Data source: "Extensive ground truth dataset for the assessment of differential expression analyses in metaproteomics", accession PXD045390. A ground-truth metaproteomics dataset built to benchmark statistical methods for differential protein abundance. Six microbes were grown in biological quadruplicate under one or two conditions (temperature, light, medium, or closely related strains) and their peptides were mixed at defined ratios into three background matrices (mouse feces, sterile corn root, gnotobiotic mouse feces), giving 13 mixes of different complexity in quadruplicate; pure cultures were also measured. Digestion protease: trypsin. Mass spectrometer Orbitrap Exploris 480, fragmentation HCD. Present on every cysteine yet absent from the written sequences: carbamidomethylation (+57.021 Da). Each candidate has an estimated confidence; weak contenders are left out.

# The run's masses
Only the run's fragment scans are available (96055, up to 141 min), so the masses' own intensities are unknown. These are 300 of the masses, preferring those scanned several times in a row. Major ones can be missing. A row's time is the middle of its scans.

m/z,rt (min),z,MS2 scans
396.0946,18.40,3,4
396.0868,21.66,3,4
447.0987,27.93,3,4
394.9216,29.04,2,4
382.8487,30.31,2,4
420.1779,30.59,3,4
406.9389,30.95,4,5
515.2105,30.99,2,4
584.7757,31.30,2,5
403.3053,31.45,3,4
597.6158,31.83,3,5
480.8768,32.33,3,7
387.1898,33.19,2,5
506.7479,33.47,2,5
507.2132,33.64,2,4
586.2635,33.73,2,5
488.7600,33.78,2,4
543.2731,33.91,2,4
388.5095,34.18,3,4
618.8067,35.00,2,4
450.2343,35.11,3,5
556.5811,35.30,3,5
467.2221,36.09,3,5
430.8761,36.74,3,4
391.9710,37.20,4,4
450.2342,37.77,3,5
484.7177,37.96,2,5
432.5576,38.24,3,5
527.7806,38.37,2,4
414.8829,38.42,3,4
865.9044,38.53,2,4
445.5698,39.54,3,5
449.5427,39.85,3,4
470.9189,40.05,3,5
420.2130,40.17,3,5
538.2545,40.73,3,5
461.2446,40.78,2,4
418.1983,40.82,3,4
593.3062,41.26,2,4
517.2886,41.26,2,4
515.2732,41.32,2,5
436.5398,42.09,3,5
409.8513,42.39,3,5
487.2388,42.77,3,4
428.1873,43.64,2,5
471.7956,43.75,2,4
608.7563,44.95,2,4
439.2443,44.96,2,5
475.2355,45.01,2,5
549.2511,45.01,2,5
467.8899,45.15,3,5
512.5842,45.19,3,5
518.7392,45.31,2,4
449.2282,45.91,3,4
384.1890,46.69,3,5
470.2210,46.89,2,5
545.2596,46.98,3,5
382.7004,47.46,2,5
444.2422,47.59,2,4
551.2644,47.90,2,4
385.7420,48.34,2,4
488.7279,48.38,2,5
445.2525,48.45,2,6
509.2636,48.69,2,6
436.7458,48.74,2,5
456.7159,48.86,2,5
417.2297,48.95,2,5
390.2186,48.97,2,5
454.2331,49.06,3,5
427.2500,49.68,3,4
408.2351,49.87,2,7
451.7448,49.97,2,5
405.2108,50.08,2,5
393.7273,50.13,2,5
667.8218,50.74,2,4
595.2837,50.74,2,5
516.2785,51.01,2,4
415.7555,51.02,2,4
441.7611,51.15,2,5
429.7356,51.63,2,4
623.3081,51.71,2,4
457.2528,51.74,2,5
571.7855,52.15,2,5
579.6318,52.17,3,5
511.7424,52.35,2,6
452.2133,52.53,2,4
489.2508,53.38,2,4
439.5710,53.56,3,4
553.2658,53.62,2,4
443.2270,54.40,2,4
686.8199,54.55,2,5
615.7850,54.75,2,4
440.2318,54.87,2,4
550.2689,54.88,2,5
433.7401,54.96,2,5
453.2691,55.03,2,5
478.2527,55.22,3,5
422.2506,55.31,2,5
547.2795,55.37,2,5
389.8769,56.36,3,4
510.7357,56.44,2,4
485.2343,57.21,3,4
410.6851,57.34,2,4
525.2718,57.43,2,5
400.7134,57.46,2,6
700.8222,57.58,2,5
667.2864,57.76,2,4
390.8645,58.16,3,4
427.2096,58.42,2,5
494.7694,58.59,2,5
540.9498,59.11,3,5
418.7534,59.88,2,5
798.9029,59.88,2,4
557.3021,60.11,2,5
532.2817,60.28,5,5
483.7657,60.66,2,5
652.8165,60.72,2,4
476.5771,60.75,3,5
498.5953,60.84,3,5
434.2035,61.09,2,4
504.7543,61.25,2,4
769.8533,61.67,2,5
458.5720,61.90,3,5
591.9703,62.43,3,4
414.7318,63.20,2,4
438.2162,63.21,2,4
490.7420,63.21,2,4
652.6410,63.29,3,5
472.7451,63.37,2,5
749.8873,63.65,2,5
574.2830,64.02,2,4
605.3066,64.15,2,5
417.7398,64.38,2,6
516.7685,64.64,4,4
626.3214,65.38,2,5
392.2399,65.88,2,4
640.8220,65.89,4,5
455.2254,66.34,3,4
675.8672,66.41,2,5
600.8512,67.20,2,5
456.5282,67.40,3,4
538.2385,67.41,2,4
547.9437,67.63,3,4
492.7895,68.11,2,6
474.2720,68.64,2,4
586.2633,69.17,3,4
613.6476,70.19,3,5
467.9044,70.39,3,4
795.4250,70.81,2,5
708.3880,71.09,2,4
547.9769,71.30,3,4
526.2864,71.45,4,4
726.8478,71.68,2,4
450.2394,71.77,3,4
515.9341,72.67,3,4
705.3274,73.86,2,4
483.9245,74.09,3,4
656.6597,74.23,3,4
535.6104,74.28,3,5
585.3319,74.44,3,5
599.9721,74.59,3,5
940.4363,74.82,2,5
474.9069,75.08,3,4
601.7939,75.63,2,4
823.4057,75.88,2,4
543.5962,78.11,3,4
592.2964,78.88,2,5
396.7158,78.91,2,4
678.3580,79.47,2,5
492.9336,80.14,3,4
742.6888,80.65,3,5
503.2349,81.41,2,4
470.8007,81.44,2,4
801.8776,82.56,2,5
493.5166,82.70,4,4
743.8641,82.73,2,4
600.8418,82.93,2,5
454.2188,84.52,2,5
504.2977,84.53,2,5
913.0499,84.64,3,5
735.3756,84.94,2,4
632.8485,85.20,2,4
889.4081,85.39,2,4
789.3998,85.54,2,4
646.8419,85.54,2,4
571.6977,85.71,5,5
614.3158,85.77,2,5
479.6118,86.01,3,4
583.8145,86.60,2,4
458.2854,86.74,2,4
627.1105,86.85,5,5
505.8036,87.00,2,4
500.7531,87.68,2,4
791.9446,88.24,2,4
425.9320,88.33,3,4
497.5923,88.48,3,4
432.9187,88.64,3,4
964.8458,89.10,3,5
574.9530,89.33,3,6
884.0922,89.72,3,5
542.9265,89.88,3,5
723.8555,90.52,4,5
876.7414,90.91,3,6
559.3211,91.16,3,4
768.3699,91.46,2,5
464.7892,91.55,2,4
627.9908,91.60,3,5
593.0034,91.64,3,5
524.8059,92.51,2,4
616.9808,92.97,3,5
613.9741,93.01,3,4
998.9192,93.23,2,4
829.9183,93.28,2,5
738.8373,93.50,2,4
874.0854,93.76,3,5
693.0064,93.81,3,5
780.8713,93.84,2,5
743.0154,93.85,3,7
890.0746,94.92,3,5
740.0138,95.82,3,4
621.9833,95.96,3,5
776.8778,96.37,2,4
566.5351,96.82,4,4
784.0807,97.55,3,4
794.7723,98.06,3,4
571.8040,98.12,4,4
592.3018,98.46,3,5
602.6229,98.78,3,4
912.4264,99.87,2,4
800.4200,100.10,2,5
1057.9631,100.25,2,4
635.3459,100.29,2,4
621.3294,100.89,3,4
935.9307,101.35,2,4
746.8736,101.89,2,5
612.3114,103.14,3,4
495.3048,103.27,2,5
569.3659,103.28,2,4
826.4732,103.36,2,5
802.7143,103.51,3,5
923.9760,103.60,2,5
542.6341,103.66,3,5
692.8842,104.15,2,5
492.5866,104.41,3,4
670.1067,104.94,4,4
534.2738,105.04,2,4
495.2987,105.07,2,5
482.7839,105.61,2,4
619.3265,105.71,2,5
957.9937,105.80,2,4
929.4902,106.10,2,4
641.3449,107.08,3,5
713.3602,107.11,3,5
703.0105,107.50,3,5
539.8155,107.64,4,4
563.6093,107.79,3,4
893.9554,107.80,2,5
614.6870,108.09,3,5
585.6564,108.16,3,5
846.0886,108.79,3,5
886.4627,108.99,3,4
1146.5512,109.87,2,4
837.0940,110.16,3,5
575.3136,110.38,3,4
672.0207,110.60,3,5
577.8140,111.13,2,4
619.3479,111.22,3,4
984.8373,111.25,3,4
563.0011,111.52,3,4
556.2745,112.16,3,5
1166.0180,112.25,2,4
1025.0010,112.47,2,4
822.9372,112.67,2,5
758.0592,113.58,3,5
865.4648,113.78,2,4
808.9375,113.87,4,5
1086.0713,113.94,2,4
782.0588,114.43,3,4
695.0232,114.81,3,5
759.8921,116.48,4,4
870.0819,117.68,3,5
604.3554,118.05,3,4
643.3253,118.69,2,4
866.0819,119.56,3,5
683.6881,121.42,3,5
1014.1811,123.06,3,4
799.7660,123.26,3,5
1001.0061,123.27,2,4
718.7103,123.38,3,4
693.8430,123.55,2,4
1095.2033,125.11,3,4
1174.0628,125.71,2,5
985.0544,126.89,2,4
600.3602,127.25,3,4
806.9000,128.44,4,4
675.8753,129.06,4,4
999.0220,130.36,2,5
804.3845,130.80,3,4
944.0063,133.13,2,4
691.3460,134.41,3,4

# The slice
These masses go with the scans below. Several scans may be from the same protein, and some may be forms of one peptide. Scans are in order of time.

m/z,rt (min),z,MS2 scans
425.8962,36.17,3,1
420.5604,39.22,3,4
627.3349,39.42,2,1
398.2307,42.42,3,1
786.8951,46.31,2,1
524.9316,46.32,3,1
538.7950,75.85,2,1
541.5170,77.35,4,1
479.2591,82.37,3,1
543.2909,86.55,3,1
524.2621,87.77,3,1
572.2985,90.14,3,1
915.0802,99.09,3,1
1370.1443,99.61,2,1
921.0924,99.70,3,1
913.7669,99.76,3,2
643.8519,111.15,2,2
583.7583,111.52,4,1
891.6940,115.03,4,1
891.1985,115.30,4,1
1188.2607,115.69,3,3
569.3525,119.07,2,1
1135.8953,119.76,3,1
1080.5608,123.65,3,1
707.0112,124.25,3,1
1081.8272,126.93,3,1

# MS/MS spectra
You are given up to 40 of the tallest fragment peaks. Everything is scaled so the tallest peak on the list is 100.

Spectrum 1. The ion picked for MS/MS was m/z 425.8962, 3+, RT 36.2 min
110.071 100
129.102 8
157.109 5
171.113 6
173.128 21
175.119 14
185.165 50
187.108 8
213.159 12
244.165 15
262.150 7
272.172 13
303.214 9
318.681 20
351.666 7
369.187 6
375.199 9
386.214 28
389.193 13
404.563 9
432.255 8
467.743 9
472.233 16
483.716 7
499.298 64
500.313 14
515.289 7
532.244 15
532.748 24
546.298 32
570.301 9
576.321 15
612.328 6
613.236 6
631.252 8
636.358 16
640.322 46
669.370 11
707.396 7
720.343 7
Matched peaks:
mz,ion
175.12,y1 +R
272.17,y2 +P
386.21,y3 +N
499.30,y4 +L
636.36,y5 +H
318.68,y5^2
707.40,y6 +A
472.23,b4
640.32,b6 +PA
389.19,b7^2 +H
157.11,y1-H2O
369.19,y3-NH3
576.32,b6-CH4SO
612.33,a6
404.56,p-CH4SO^3
110.07,H immonium
Possible peptides:
- RPM[+15.9949]APAHLNPR (99%)
From: Rhombiod family transmembrane protein (RL2535, Q1MGA0, Rhizobium johnstonii)

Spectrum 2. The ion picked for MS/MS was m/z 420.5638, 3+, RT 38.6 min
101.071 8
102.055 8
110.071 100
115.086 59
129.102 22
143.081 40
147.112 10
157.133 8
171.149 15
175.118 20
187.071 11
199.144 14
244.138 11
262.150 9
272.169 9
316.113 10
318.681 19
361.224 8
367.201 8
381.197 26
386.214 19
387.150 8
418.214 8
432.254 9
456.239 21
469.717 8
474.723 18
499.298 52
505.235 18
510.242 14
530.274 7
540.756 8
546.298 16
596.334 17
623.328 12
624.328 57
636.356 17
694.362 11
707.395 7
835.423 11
Compared with scan 1, the neutral mass is about 16.00 Da lighter. The peaks in common include that scan's y1, y2, y3, y4, y5, y5^2 and y6. Moved by the same mass, divided by the ion's charge: scan 1's b4 to 456.24, b6 to 624.33, b7^2 to 381.20.
Matched peaks:
mz,ion
175.12,y1 +R
272.17,y2 +P
386.21,y3 +N
499.30,y4 +L
636.36,y5 +H
318.68,y5^2
707.40,y6 +A
456.24,b4
624.33,b6 +PA
381.20,b7^2 +H
596.33,a6
110.07,H immonium
Possible peptides:
- RPMAPAHLNPR (99%)
From: Rhombiod family transmembrane protein (RL2535, Q1MGA0, Rhizobium johnstonii)

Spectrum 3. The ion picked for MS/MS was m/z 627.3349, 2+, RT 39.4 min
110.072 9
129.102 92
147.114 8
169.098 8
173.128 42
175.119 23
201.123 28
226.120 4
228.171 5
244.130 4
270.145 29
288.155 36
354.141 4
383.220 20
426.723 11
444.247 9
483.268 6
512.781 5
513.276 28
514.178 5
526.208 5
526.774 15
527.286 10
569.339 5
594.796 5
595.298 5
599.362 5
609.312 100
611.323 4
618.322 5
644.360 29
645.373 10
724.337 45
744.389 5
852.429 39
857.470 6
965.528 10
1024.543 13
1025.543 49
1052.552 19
Matched peaks:
mz,ion
175.12,y1 +R
383.22,y3 +AH
609.31,y5 +PE
724.34,y6 +D
852.43,y7 +K
426.72,y7^2
965.53,y8 +I
483.27,y8^2
1052.55,y9 +S
526.77,y9^2
201.12,b2 +SL
288.16,b3 +S
644.36,b6 +IKD
270.15,b3-H2O
173.13,a2
618.32,p-NH3^2
244.13,int KD
444.25,int SIKD
110.07,H immonium
Possible peptides:
- SLSIKDPEAHR as its M+1 isotope (99%)
From: Transcription factor (pRL100006, Q1M8C0, Rhizobium johnstonii)

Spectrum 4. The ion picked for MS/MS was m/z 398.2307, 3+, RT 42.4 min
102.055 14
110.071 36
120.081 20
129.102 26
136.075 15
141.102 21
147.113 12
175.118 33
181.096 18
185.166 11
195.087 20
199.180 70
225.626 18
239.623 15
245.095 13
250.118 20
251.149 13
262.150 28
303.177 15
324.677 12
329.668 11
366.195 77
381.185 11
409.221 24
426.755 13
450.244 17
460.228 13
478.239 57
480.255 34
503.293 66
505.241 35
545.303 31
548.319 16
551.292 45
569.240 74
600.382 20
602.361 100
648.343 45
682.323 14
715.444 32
Matched peaks:
mz,ion
175.12,y1 +R
303.18,y2 +Q
503.29,y4 +TV
602.36,y5 +V
715.44,y6 +I
426.76,y7^2 +H
548.32,y10^2 +AAT
478.24,b5
239.62,b5^2
460.23,b5-H2O
141.10,a2
450.24,a5
381.19,int AATH
110.07,H immonium
Possible peptides:
- PAATHIVTVQR (90%)
From: Dipeptidyl-peptidase (RL0224, Q1MMT9, Rhizobium johnstonii)
Likely co-fragmented peptide: M[+15.9949]PAAFSR, 2+, precursor 398.19. Ions: b2 245.10, y2 262.15, y3 409.22, y4 480.26, y5 551.29, y6 648.34

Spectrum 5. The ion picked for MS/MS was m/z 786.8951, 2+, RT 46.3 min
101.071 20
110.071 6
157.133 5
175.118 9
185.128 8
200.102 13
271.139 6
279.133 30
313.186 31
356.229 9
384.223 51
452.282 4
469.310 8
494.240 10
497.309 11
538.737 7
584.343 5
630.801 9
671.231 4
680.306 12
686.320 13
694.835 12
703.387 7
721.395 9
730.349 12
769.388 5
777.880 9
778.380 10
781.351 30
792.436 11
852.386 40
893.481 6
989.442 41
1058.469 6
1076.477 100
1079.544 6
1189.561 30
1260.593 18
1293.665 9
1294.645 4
Matched peaks:
mz,ion
175.12,y1 +R
494.24,y4 +SMT
680.31,y6 +GE
781.35,y7 +T
852.39,y8 +A
989.44,y9 +H
1076.48,y10 +S
538.74,y10^2
1189.56,y11 +I
1260.59,y12 +A
630.80,y12^2
694.84,y13^2 +Q
730.35,y14^2 +A
185.13,b2 +LA
313.19,b3 +Q
384.22,b4 +A
497.31,b5 +I
584.34,b6 +S
721.40,b7 +H
792.44,b8 +A
893.48,b9 +T
1079.54,b11 +GE
1058.47,y10-H2O
686.32,y13-NH3^2
703.39,b7-H2O
157.13,a2
356.23,a4
469.31,a5
777.88,p-H2O^2
778.38,p-NH3^2
200.10,int AQ
271.14,int AQA
101.07,Q immonium
110.07,H immonium
Possible peptides:
- LAQAISHATGESMTR (99%)
From: Transcription factor (pRL100006, Q1M8C0, Rhizobium johnstonii)

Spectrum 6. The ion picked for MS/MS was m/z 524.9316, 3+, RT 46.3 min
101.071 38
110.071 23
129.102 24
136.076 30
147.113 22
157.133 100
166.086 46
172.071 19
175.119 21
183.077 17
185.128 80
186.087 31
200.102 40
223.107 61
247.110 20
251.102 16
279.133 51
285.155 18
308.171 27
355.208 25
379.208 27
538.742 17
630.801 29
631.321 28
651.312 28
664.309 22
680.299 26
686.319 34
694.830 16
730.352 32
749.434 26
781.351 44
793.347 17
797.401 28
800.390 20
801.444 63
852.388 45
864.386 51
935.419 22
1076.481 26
Same neutral mass as scan 5, in a different charge state and at about the same time. The peaks in common include scan 5's y6, y7, y8, y10, y10^2, y12^2, y13^2 and y14^2.
Matched peaks:
mz,ion
175.12,y1 +R
680.30,y6
781.35,y7 +T
852.39,y8 +A
1076.48,y10 +SH
538.74,y10^2
630.80,y12^2 +AI
694.83,y13^2 +Q
730.35,y14^2 +A
185.13,b2 +LA
686.32,y13-NH3^2
157.13,a2
101.07,Q immonium
110.07,H immonium
Possible peptides:
- LAQAISHATGESMTR (99%)
From: Transcription factor (pRL100006, Q1M8C0, Rhizobium johnstonii)

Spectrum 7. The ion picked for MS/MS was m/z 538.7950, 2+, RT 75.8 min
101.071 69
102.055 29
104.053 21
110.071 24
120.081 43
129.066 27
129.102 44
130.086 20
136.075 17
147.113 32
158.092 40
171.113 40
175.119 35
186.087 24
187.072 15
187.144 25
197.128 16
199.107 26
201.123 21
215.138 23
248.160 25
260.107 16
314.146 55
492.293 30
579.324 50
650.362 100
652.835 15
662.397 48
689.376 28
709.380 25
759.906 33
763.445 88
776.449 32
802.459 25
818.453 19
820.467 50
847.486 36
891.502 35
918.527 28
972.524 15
Matched peaks:
mz,ion
175.12,y1 +R
579.32,y5
650.36,y6 +A
763.45,y7 +I
891.50,y8 +Q
186.09,b2 +NA
314.15,b3 +Q
158.09,a2
101.07,Q immonium
120.08,F immonium
Possible peptides:
- NAQIAGFLSR (99%)
From: Dienelactone hydrolase-related enzyme (pRL80128, Q1M992, Rhizobium johnstonii)

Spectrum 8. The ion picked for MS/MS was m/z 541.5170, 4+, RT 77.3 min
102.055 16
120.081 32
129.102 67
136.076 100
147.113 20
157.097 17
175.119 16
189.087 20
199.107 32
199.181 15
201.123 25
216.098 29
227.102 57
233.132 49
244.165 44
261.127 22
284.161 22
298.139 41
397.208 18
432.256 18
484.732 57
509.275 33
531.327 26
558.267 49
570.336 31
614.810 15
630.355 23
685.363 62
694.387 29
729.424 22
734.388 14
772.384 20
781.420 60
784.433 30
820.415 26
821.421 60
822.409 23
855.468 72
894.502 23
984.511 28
Matched peaks:
mz,ion
147.11,y1 +K
244.17,y2 +P
772.38,y7
484.73,b8^2
558.27,b9^2 +F
614.81,b10^2 +L
129.10,y1-H2O
102.06,E immonium
120.08,F immonium
136.08,Y immonium
Possible peptides:
- RPYVDHAEFLYDENGLPK (90%)
From: Transcription factor (pRL100006, Q1M8C0, Rhizobium johnstonii)
Likely co-fragmented peptide: STLSYVLSGR, 2+, precursor 541.79. Ions: y1 175.12, b2 189.09, y4 432.26, y5 531.33, y6 694.39, y7 781.42, y8 894.50

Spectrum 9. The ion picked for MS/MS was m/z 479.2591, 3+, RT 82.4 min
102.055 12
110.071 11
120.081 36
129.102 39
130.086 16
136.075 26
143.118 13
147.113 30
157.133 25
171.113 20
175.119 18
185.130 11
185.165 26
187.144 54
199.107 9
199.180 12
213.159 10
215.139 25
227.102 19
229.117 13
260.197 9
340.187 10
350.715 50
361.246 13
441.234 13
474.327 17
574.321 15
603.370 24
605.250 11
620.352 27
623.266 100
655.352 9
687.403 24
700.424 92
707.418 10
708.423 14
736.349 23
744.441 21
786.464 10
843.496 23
Matched peaks:
mz,ion
175.12,y1 +R
620.35,y5
215.14,b2 +TL
187.14,a2
102.06,E immonium
136.08,Y immonium
Possible peptides:
- TLVEMLEPYKGR (65%)
- TLDLDATFDAIIK (10%)
Different peptides fit this precursor.
From: site-specific DNA-methyltransferase (adenine-specific) (hsdMp11, Q1M6U0, Rhizobium johnstonii), if the peptide is right

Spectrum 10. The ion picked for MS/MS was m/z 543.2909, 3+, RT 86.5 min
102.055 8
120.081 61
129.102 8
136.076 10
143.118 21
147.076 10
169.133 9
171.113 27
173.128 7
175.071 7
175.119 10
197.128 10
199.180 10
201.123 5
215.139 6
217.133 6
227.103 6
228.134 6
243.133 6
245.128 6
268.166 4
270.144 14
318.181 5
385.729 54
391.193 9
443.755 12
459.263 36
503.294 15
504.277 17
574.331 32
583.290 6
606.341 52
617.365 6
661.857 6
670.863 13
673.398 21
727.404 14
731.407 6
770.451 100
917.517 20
Matched peaks:
mz,ion
175.12,y1 +R
606.34,y10^2
670.86,y11^2 +E
727.40,y12^2 +L
175.07,b2 +SS
661.86,y11-H2O^2
270.14,b3-H2O
147.08,a2
102.06,E immonium
Possible peptides:
- SSLEPEIELADLRR (90%)
From: Dienelactone hydrolase-related enzyme (pRL80128, Q1M992, Rhizobium johnstonii)

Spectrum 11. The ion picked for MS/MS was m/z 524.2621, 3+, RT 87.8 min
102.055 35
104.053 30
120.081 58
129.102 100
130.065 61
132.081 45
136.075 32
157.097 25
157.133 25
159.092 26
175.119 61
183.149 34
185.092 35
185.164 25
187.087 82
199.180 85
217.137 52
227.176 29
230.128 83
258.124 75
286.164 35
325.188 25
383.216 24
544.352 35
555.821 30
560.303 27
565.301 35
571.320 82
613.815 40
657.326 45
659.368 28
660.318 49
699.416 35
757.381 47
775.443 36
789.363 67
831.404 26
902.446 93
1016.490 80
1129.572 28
Matched peaks:
mz,ion
175.12,y1 +R
383.22,y3 +AH
660.32,y5 +NY
789.36,y6 +E
902.45,y7 +L
1016.49,y8 +N
1129.57,y9 +L
613.82,y10^2 +P
657.33,y11^2 +S
258.12,b2 +AW
230.13,a2
325.19,int PLN
102.06,E immonium
136.08,Y immonium
159.09,W immonium
Possible peptides:
- AWSPLNLENYAHR (99%)
From: Dienelactone hydrolase-related enzyme (pRL80128, Q1M992, Rhizobium johnstonii)

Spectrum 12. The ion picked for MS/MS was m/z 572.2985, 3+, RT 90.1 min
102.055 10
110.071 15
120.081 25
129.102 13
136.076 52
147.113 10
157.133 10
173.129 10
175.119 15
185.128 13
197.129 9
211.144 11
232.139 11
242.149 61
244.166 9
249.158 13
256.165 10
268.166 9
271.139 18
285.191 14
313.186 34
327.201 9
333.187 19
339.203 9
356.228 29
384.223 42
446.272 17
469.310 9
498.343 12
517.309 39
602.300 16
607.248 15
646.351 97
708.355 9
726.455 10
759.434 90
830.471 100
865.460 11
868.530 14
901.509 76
Matched peaks: none made
Possible peptides: not identified
A peptide near this m/z would explain some peaks: AGIAAIEAITGR, 2+, precursor 571.83. Ions: y1 175.12, y2 232.14, b3 242.15, b4 313.19, y3 333.19, b5 384.22, y4 446.27, y5 517.31, y6 646.35, y7 759.43, y8 830.47, y9 901.51

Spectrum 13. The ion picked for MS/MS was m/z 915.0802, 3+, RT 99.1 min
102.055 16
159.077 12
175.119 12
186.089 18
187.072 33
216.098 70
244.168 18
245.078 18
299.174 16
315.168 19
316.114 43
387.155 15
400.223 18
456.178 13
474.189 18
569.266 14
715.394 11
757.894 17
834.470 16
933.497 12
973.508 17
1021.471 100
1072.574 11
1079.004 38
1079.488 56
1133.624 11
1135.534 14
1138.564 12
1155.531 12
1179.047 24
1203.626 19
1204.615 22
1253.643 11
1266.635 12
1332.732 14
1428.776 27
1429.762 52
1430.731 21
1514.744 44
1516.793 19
Matched peaks:
mz,ion
175.12,y1 +R
834.47,y6
1021.47,y17^2
1079.00,y18^2 +D
1135.53,y19^2 +I
1179.05,y20^2 +S
187.07,b2 +AD
316.11,b3 +E
387.16,b4 +A
474.19,b5 +S
456.18,b5-H2O
569.27,b6-H2O
159.08,a2
102.06,E immonium
Possible peptides:
- ADEASIDPTFFDEQNGGDQRFEVR (90%)
From: Dienelactone hydrolase-related enzyme (pRL80128, Q1M992, Rhizobium johnstonii)

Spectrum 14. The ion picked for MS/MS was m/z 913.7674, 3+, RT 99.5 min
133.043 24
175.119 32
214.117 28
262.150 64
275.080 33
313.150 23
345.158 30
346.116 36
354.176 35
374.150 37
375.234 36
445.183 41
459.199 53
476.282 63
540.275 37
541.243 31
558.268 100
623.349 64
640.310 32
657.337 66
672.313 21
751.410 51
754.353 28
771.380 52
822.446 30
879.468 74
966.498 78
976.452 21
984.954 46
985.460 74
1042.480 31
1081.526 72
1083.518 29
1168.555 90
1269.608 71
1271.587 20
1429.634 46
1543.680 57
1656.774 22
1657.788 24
Matched peaks:
mz,ion
175.12,y1 +R
262.15,y2 +S
375.23,y3 +L
476.28,y4 +T
623.35,y5 +F
751.41,y6 +Q
822.45,y7 +A
879.47,y8 +G
966.50,y9 +S
1081.53,y10 +D
1168.56,y11 +S
1269.61,y12 +T
1429.63,y13 +C
1543.68,y14 +N
1656.77,y15 +L
984.95,y18^2 +PSQ
214.12,b2 +VN
374.15,b3 +C
445.18,b4 +A
558.27,b5 +L
657.34,b6 +V
771.38,b7 +N
1083.52,b10 +PSQ
976.45,y18-NH3^2
541.24,b5-NH3
640.31,b6-NH3
754.35,b7-NH3
275.08,int NC
313.15,int PSQ
345.16,int CAL
346.12,int NCA
459.20,int NCAL
540.28,int PSQLN
133.04,C(cam) immonium
985.46,y18^2+i
1657.79,y15+i
Possible peptides:
- VNCALVNPSQLNCTSDSGAQFTLSR (99%)
From: Outer membrane lipoprotein (RL4074, Q1MBX0, Rhizobium johnstonii)

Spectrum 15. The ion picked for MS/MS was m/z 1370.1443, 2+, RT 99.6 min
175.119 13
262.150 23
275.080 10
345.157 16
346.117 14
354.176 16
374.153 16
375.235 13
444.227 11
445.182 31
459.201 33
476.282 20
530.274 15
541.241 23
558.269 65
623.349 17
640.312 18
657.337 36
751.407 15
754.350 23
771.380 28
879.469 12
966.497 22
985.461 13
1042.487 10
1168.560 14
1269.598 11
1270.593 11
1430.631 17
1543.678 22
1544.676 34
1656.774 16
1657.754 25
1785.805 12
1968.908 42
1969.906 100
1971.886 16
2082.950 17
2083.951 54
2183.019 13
The same neutral mass as scan 14, at another charge and at about the same time. Shared peaks include that scan's y5, y6, y8, y9, y11, y12, y14 and y15.
Matched peaks:
mz,ion
175.12,y1 +R
262.15,y2 +S
375.24,y3 +L
476.28,y4 +T
623.35,y5 +F
751.41,y6 +Q
879.47,y8 +GA
966.50,y9 +S
1168.56,y11 +SD
1269.60,y12 +T
1543.68,y14 +NC
1656.77,y15 +L
1968.91,y18 +PSQ
2082.95,y19 +N
374.15,b3 +VNC
445.18,b4 +A
558.27,b5 +L
657.34,b6 +V
771.38,b7 +N
541.24,b5-NH3
640.31,b6-NH3
754.35,b7-NH3
530.27,a5
275.08,int NC
345.16,int CAL
346.12,int NCA
444.23,int CALV
459.20,int NCAL
1270.59,y12+i
1544.68,y14+i
Possible peptides:
- VNCALVNPSQLNCTSDSGAQFTLSR (99%)
From: Outer membrane lipoprotein (RL4074, Q1MBX0, Rhizobium johnstonii)

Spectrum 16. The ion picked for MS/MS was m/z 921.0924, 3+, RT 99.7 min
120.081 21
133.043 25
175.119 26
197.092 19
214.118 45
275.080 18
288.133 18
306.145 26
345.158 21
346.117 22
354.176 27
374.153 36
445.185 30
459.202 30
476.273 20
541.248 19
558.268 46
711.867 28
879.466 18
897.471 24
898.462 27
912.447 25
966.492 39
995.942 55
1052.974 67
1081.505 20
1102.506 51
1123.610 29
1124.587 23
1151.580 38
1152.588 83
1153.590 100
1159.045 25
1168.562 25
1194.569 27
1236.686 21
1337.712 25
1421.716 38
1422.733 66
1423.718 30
Matched peaks:
mz,ion
175.12,y1 +R
476.27,y4 +TLS
879.47,y8
966.49,y9 +S
995.94,y18^2
1052.97,y19^2 +N
1102.51,y20^2 +V
1159.05,y21^2 +L
1194.57,y22^2 +A
214.12,b2 +VN
374.15,b3 +C
445.19,b4 +A
558.27,b5 +L
197.09,b2-NH3
541.25,b5-NH3
275.08,int NC
345.16,int CAL
346.12,int NCA
459.20,int NCAL
120.08,F immonium
133.04,C(cam) immonium
Possible peptides:
- VNCALVNPSQLNCTSDSGAQFTLSR and a sodium ion in place of a proton (+21.982 Da), position not fixed by the fragments (40%)
From: Outer membrane lipoprotein (RL4074, Q1MBX0, Rhizobium johnstonii), if the peptide is right

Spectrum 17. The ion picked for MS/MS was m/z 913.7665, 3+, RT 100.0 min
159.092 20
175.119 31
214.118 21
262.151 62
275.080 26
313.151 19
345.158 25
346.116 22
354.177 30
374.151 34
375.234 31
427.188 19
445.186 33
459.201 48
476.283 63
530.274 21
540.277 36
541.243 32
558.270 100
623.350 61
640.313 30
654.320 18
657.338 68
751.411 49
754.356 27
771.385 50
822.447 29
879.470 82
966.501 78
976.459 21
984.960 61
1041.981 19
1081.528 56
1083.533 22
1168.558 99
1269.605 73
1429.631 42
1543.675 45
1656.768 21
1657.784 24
Same precursor as scan 14 and at about the same time. Shared peaks include scan 14's y9, y10, y11, y12, y13, y14, y15 and y18^2.
Matched peaks:
mz,ion
175.12,y1 +R
262.15,y2 +S
375.23,y3 +L
476.28,y4 +T
623.35,y5 +F
751.41,y6 +Q
822.45,y7 +A
879.47,y8 +G
966.50,y9 +S
1081.53,y10 +D
1168.56,y11 +S
1269.61,y12 +T
1429.63,y13 +C
1543.68,y14 +N
1656.77,y15 +L
984.96,y18^2 +PSQ
1041.98,y19^2 +N
214.12,b2 +VN
374.15,b3 +C
445.19,b4 +A
558.27,b5 +L
657.34,b6 +V
771.39,b7 +N
1083.53,b10 +PSQ
541.24,b5-NH3
640.31,b6-NH3
754.36,b7-NH3
530.27,a5
275.08,int NC
313.15,int PSQ
345.16,int CAL
346.12,int NCA
459.20,int NCAL
540.28,int PSQLN
1657.78,y15+i
Possible peptides:
- VNCALVNPSQLNCTSDSGAQFTLSR (99%)
From: Outer membrane lipoprotein (RL4074, Q1MBX0, Rhizobium johnstonii)

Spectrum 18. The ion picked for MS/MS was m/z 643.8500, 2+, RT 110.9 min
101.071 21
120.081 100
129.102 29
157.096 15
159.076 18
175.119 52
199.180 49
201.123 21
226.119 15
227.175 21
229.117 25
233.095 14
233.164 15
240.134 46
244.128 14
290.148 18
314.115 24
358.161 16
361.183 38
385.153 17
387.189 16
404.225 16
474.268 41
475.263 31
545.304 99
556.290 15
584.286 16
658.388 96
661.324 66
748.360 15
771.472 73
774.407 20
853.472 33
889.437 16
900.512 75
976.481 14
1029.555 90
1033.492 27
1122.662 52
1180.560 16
Matched peaks:
mz,ion
175.12,y1 +R
290.15,y2 +D
361.18,y3 +A
474.27,y4 +I
545.30,y5 +A
658.39,y6 +L
771.47,y7 +L
900.51,y8 +E
1029.56,y9 +E
159.08,b2 +AS
387.19,b4 +VE
240.13,b3-H2O
199.18,int LL-CO
201.12,int VE-CO
227.18,int LL
229.12,int VE
358.16,int VEE
Possible peptides:
- ASVEELLAIADR (99%)
From: Transcription factor (pRL100006, Q1M8C0, Rhizobium johnstonii)
Likely co-fragmented peptide: EMAAFAQFGSDLDAATQR, 3+, precursor 643.63. Ions: y3 404.23, y4 475.26, y6 661.32, y7 774.41, y8 889.44, y10 1033.49, y11 1180.56

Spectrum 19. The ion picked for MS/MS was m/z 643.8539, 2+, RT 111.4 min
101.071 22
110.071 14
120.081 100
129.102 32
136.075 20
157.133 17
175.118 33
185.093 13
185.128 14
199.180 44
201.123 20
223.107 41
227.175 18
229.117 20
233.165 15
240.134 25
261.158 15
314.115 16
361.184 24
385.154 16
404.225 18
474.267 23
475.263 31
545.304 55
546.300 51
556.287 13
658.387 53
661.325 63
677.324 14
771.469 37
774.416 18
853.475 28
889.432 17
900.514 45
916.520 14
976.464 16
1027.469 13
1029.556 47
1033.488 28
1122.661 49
Same precursor as scan 18 and at about the same time. Shared peaks include that scan's y1, y3, y4, y5, y6, y7, y8 and y9.
Matched peaks:
mz,ion
175.12,y1 +R
361.18,y3 +AD
474.27,y4 +I
545.30,y5 +A
658.39,y6 +L
771.47,y7 +L
900.51,y8 +E
1029.56,y9 +E
240.13,b3-H2O
Possible peptides:
- ASVEELLAIADR (99%)
From: Transcription factor (pRL100006, Q1M8C0, Rhizobium johnstonii)
Likely co-fragmented peptide: EMAAFAQFGSDLDAATQR, 3+, precursor 643.63. Ions: y3 404.23, y4 475.26, y5 546.30, y6 661.33, y8 889.43, y9 976.46, y10 1033.49

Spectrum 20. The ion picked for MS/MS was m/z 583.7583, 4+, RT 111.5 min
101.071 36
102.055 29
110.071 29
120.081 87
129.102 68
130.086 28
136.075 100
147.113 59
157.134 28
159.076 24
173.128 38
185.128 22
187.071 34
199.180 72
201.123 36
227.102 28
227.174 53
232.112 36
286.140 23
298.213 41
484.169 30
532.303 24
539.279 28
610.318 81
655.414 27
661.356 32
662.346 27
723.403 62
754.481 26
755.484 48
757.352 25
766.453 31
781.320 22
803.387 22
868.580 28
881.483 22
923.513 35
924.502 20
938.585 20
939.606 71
Matched peaks: none made
Possible peptides: no confident match

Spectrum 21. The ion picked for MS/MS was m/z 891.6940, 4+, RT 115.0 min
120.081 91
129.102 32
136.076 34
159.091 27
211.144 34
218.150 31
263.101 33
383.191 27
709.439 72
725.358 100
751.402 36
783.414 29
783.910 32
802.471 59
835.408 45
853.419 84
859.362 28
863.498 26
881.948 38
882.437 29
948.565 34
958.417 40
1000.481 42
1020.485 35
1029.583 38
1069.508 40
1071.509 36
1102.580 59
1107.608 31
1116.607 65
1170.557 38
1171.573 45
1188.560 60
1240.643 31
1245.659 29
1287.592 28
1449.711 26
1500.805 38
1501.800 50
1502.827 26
Matched peaks:
mz,ion
725.36,y7
853.42,y8 +Q
1000.48,y9 +F
1188.56,y11 +ST
835.41,y16^2
709.44,b7
948.57,b10 +PAA
1170.56,y11-H2O
1020.49,y19-H2O^2
383.19,int PN[+0.9840]GI
120.08,F immonium
159.09,W immonium
Possible peptides:
- RLPVATAPAATGVEGNWSDPN[+0.9840]GIVSTFQGGSFTTR as its M+1 isotope (50%)
- RLPVATAPAATGVEGN[+0.9840]WSDPNGIVSTFQGGSFTTR as its M+1 isotope (10%)
From: Outer membrane lipoprotein (RL4074, Q1MBX0, Rhizobium johnstonii), if the peptide is right

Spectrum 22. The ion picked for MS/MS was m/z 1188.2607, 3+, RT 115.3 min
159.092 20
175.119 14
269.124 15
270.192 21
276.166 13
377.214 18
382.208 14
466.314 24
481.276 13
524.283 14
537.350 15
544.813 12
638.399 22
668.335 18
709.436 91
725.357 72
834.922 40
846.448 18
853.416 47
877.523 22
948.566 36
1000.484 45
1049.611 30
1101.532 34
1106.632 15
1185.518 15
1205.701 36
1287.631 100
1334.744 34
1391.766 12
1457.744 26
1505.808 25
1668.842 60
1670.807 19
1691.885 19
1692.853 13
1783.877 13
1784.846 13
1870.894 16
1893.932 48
Matched peaks:
mz,ion
175.12,y1 +R
276.17,y2 +T
377.21,y3 +T
524.28,y4 +F
668.34,y6 +GS
725.36,y7 +G
853.42,y8 +Q
1000.48,y9 +F
1101.53,y10 +T
1287.63,y12 +VS
1457.74,y14 +GI
1668.84,y16 +PN
834.92,y16^2
1783.88,y17 +D
1870.89,y18 +S
270.19,b2 +RL
466.31,b4 +PV
537.35,b5 +A
638.40,b6 +T
709.44,b7 +A
877.52,b9 +PA
948.57,b10 +A
1049.61,b11 +T
1106.63,b12 +G
1205.70,b13 +V
1334.74,b14 +E
1391.77,b15 +G
1505.81,b16 +N
1691.89,b17 +W
846.45,b17^2
1893.93,b19 +SD
544.81,b12-H2O^2
269.12,int PNG
382.21,int PNGI
481.28,int PNGIV
159.09,W immonium
Possible peptides:
- RLPVATAPAATGVEGNWSDPNGIVSTFQGGSFTTR as its M+1 isotope (99%)
From: Outer membrane lipoprotein (RL4074, Q1MBX0, Rhizobium johnstonii)

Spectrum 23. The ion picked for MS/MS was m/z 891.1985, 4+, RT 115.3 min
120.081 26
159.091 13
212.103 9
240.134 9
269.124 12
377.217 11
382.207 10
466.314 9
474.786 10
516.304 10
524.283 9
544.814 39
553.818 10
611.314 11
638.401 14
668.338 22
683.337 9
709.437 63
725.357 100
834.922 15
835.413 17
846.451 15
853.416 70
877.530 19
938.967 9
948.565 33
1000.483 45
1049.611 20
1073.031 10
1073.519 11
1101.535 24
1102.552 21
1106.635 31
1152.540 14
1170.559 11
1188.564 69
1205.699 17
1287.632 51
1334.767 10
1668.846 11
Matched peaks:
mz,ion
377.22,y3 +TTR
524.28,y4 +F
611.31,y5 +S
668.34,y6 +G
725.36,y7 +G
853.42,y8 +Q
1000.48,y9 +F
1101.54,y10 +T
1188.56,y11 +S
1287.63,y12 +V
1668.85,y16
834.92,y16^2
466.31,b4
638.40,b6 +AT
709.44,b7 +A
877.53,b9 +PA
948.57,b10 +A
474.79,b10^2
1049.61,b11 +T
1106.64,b12 +G
553.82,b12^2
1205.70,b13 +V
846.45,b17^2
835.41,y8-H2O
1170.56,y11-H2O
516.30,b11-H2O^2
544.81,b12-H2O^2
938.97,b19-NH3^2
1073.03,b22-NH3^2
212.10,int PN
240.13,int APA
269.12,int PNG
382.21,int PNGI
120.08,F immonium
159.09,W immonium
Possible peptides:
- RLPVATAPAATGVEGNWSDPNGIVSTFQGGSFTTR (99%)
From: Outer membrane lipoprotein (RL4074, Q1MBX0, Rhizobium johnstonii)

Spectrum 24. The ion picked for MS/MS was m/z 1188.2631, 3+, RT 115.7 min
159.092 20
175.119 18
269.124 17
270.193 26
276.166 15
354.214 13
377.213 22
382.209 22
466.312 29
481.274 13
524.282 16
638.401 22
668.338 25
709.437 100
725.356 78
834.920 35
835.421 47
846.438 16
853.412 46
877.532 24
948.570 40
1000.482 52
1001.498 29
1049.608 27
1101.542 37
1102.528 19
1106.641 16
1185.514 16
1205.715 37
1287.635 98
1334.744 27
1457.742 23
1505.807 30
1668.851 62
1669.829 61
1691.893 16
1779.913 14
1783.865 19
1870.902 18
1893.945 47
Matched peaks:
mz,ion
175.12,y1 +R
276.17,y2 +T
377.21,y3 +T
524.28,y4 +F
668.34,y6 +GS
725.36,y7 +G
853.41,y8 +Q
1000.48,y9 +F
1101.54,y10 +T
1287.64,y12 +VS
1457.74,y14 +GI
1668.85,y16 +PN
834.92,y16^2
1783.87,y17 +D
1870.90,y18 +S
270.19,b2 +RL
466.31,b4 +PV
638.40,b6 +AT
709.44,b7 +A
877.53,b9 +PA
948.57,b10 +A
1049.61,b11 +T
1106.64,b12 +G
1205.72,b13 +V
1334.74,b14 +E
1505.81,b16 +GN
1691.89,b17 +W
846.44,b17^2
1893.95,b19 +SD
835.42,y8-H2O
269.12,int PNG
382.21,int PNGI
481.27,int PNGIV
159.09,W immonium
Possible peptides:
- RLPVATAPAATGVEGNWSDPNGIVSTFQGGSFTTR as its M+1 isotope (95%)
From: Outer membrane lipoprotein (RL4074, Q1MBX0, Rhizobium johnstonii)

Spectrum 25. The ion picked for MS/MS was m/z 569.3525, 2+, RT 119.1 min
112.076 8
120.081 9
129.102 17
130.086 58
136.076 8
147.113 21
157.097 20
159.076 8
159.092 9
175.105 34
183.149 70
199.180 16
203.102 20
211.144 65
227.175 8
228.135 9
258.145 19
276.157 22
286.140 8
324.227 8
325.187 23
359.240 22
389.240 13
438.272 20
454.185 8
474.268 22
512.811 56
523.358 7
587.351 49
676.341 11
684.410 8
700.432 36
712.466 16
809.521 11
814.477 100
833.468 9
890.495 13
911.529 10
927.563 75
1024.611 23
Matched peaks:
mz,ion
359.24,y3 +ALR
474.27,y4 +D
587.35,y5 +L
700.43,y6 +L
814.48,y7 +N
927.56,y8 +L
1024.61,y9 +P
512.81,y9^2
211.14,b2 +LP
324.23,b3 +L
438.27,b4 +N
833.47,b8-NH3
183.15,a2
199.18,int LL-CO
227.18,int LL
228.14,int LN
325.19,int PLN
Possible peptides:
- LPLNLLDALR (99%)
From: Glutamine synthetase III (glnT, Q1M5I2, Rhizobium johnstonii)

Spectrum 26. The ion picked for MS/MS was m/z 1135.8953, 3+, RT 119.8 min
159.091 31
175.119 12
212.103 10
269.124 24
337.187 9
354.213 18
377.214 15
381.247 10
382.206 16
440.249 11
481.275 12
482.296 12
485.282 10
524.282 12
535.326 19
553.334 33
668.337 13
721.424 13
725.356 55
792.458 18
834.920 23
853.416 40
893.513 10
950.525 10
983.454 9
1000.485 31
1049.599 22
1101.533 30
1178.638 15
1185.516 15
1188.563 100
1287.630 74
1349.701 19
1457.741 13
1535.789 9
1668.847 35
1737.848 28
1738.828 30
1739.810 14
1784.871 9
Relative to scan 23, the neutral mass is about 156.10 Da lighter. Recurring here: that scan's y7, y8, y9, y10, y11, y12, y16 and y16^2. Moved by the same mass: that scan's b6 to 482.30 (b5 here), b7 to 553.33 (b6 here), b9 to 721.42 (b8 here), b10 to 792.46 (b9 here), b11 to 893.51 (b10 here).
Matched peaks:
mz,ion
175.12,y1 +R
377.21,y3 +TT
524.28,y4 +F
668.34,y6 +GS
725.36,y7 +G
853.42,y8 +Q
1000.49,y9 +F
1101.53,y10 +T
1188.56,y11 +S
1287.63,y12 +V
1457.74,y14 +GI
1668.85,y16 +PN
834.92,y16^2
381.25,b4
482.30,b5 +T
553.33,b6 +A
721.42,b8 +PA
792.46,b9 +A
893.51,b10 +T
950.53,b11 +G
1049.60,b12 +V
1178.64,b13 +E
1349.70,b15 +GN
1535.79,b16 +W
1737.85,b18 +SD
983.45,y9-NH3
535.33,b6-H2O
212.10,int PN
269.12,int PNG
382.21,int PNGI
440.25,int PVATA
481.28,int PNGIV
159.09,W immonium
Possible peptides:
- LPVATAPAATGVEGNWSDPNGIVSTFQGGSFTTR (99%)
From: Outer membrane lipoprotein (RL4074, Q1MBX0, Rhizobium johnstonii)

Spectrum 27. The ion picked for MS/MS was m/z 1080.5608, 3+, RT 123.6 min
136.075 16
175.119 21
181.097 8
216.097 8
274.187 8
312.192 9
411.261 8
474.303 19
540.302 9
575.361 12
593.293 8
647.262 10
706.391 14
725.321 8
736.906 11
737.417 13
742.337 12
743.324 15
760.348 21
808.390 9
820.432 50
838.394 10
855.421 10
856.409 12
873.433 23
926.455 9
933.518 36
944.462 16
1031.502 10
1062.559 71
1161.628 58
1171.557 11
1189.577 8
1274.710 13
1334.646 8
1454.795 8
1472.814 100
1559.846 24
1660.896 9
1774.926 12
Matched peaks:
mz,ion
175.12,y1 +R
274.19,y2 +V
474.30,y4 +SL
706.39,y6 +MT
820.43,y7 +N
933.52,y8 +I
1062.56,y9 +E
1161.63,y10 +V
1274.71,y11 +L
1472.81,y13 +PT
736.91,y13^2
1559.85,y14 +S
1660.90,y15 +T
1774.93,y16 +N
647.26,b6
760.35,b7 +L
873.43,b8 +L
944.46,b9 +A
1031.50,b10 +S
1189.58,b12 +GT
1454.80,y13-H2O
742.34,b7-H2O
743.32,b7-NH3
855.42,b8-H2O
856.41,b8-NH3
926.46,b9-H2O
1171.56,b12-H2O
216.10,int NT
312.19,int PTL
411.26,int PTLV
540.30,int PTLVE
136.08,Y immonium
Possible peptides:
- TTDSNQLLASGTYINTSPTLVEINMTSLVR (65%)
- TTDSNQLLASGTYLNTSPTLVEINMTSLVR (25%)
Mass alone cannot separate the I and L versions.
From: Outer membrane lipoprotein (RL4074, Q1MBX0, Rhizobium johnstonii)

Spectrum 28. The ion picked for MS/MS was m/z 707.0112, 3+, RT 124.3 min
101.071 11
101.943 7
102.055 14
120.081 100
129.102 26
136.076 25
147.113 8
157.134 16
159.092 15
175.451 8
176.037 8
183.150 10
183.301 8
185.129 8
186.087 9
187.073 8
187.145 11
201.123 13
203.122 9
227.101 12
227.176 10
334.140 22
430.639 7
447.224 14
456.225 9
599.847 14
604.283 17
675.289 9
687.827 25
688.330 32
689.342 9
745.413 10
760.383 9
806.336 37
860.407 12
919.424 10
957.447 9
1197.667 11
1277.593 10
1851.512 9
Matched peaks:
mz,ion
604.28,y5
806.34,y7 +SD
919.42,y8 +I
1277.59,y11 +PFN
687.83,y12^2 +P
187.07,b2 +AD
334.14,b3 +F
447.22,b4 +I
157.13,int LA-CO
185.13,int LA
186.09,int AN
201.12,int IS
227.18,int IL
456.23,int NPPF
102.06,E immonium
120.08,F immonium
159.09,W immonium
688.33,y12^2+i
Possible peptides:
- ADFILANPPFNISDWGGER (90%)
From: site-specific DNA-methyltransferase (adenine-specific) (hsdMp11, Q1M6U0, Rhizobium johnstonii)

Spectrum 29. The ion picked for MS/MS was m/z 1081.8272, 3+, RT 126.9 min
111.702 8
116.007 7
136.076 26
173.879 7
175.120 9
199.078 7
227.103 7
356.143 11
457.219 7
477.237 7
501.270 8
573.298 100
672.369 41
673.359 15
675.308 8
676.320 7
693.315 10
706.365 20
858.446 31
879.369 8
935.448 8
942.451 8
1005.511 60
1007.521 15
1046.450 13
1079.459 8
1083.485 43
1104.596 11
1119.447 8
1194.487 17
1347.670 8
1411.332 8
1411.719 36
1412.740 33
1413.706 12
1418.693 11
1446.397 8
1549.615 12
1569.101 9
Matched peaks:
mz,ion
175.12,y1 +R
573.30,y5
672.37,y6 +V
858.45,y7 +W
1005.51,y8 +F
1104.60,y9 +V
1347.67,y11 +EN
1418.69,y12 +A
693.32,b6
879.37,b8 +AD
1079.46,b10 +AE
1194.49,b11 +D
1549.62,b14 +PEE
675.31,b6-H2O
227.10,int PE
356.14,int PEE
477.24,int EYLA
136.08,Y immonium
Possible peptides:
- LTADEYADAEDPEEYLAENVFWVPTEAR (90%)
From: site-specific DNA-methyltransferase (adenine-specific) (hsdMp11, Q1M6U0, Rhizobium johnstonii)

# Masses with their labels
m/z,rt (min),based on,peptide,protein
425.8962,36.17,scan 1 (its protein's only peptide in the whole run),RPM[+15.9949]APAHLNPR,Rhombiod family transmembrane protein (Q1MGA0) (rests on one peptide)
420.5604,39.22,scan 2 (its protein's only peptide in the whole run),RPMAPAHLNPR,Rhombiod family transmembrane protein (Q1MGA0) (rests on one peptide)
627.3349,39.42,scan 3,SLSIKDPEAHR as its M+1 isotope,Transcription factor (Q1M8C0)
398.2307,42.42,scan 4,PAATHIVTVQR,Dipeptidyl-peptidase (Q1MMT9)
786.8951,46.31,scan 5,LAQAISHATGESMTR,Transcription factor (Q1M8C0)
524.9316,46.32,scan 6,LAQAISHATGESMTR,Transcription factor (Q1M8C0)
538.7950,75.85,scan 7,NAQIAGFLSR,Dienelactone hydrolase-related enzyme (Q1M992)
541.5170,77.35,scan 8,RPYVDHAEFLYDENGLPK,Transcription factor (Q1M8C0)
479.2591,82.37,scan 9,TLVEMLEPYKGR (uncertain),"hsdMp11, if the peptide is right"
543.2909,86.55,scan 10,SSLEPEIELADLRR,Dienelactone hydrolase-related enzyme (Q1M992)
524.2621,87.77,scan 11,AWSPLNLENYAHR,Dienelactone hydrolase-related enzyme (Q1M992)
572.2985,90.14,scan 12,no label,-
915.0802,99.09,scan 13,ADEASIDPTFFDEQNGGDQRFEVR,Dienelactone hydrolase-related enzyme (Q1M992)
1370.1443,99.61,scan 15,VNCALVNPSQLNCTSDSGAQFTLSR,Outer membrane lipoprotein (Q1MBX0)
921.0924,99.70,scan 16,"VNCALVNPSQLNCTSDSGAQFTLSR, carrying a sodium ion in place of a proton (+21.982 Da) at an undetermined site (only a guess)","Outer membrane lipoprotein (Q1MBX0), if the peptide is right"
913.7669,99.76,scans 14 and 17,VNCALVNPSQLNCTSDSGAQFTLSR,Outer membrane lipoprotein (Q1MBX0)
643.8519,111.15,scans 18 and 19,ASVEELLAIADR,Transcription factor (Q1M8C0)
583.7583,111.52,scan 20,no label,-
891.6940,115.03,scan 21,RLPVATAPAATGVEGNWSDPN[+0.9840]GIVSTFQGGSFTTR as its M+1 isotope (only a guess),"Outer membrane lipoprotein (Q1MBX0), if the peptide is right"
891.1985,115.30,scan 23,RLPVATAPAATGVEGNWSDPNGIVSTFQGGSFTTR,Outer membrane lipoprotein (Q1MBX0)
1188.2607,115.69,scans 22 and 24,RLPVATAPAATGVEGNWSDPNGIVSTFQGGSFTTR as its M+1 isotope,Outer membrane lipoprotein (Q1MBX0)
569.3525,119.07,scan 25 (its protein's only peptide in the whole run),LPLNLLDALR,glnT (rests on one peptide)
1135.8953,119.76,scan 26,LPVATAPAATGVEGNWSDPNGIVSTFQGGSFTTR,Outer membrane lipoprotein (Q1MBX0)
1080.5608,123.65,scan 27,TTDSNQLLASGTYINTSPTLVEINMTSLVR (I or L uncertain),Outer membrane lipoprotein (Q1MBX0)
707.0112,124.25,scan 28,ADFILANPPFNISDWGGER,hsdMp11
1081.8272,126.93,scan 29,LTADEYADAEDPEEYLAENVFWVPTEAR,hsdMp11

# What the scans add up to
- Scans 3, 5, 6, 8, 18 and 19: 4 peptides of Transcription factor (pRL100006, Q1M8C0, Rhizobium johnstonii). These scans cover residues 2-27, 47-58 and 65-82 of its 82 residues.
- Scans 7, 10, 11 and 13: 4 peptides of Dienelactone hydrolase-related enzyme (pRL80128, Q1M992, Rhizobium johnstonii). These scans cover residues 49-72, 118-127 and 237-263 of its 331 residues.
- Scans 14, 15, 17, 22, 23, 24, 26 and 27: 4 peptides of Outer membrane lipoprotein (RL4074, Q1MBX0, Rhizobium johnstonii). These scans cover residues 26-90 and 96-120 of its 122 residues. Scans 16 and 21 may belong here too.
- Scans 28 and 29: 2 peptides of site-specific DNA-methyltransferase (adenine-specific) (hsdMp11, Q1M6U0, Rhizobium johnstonii). These scans cover residues 55-82 and 273-291 of its 519 residues. Scan 9 may belong here too.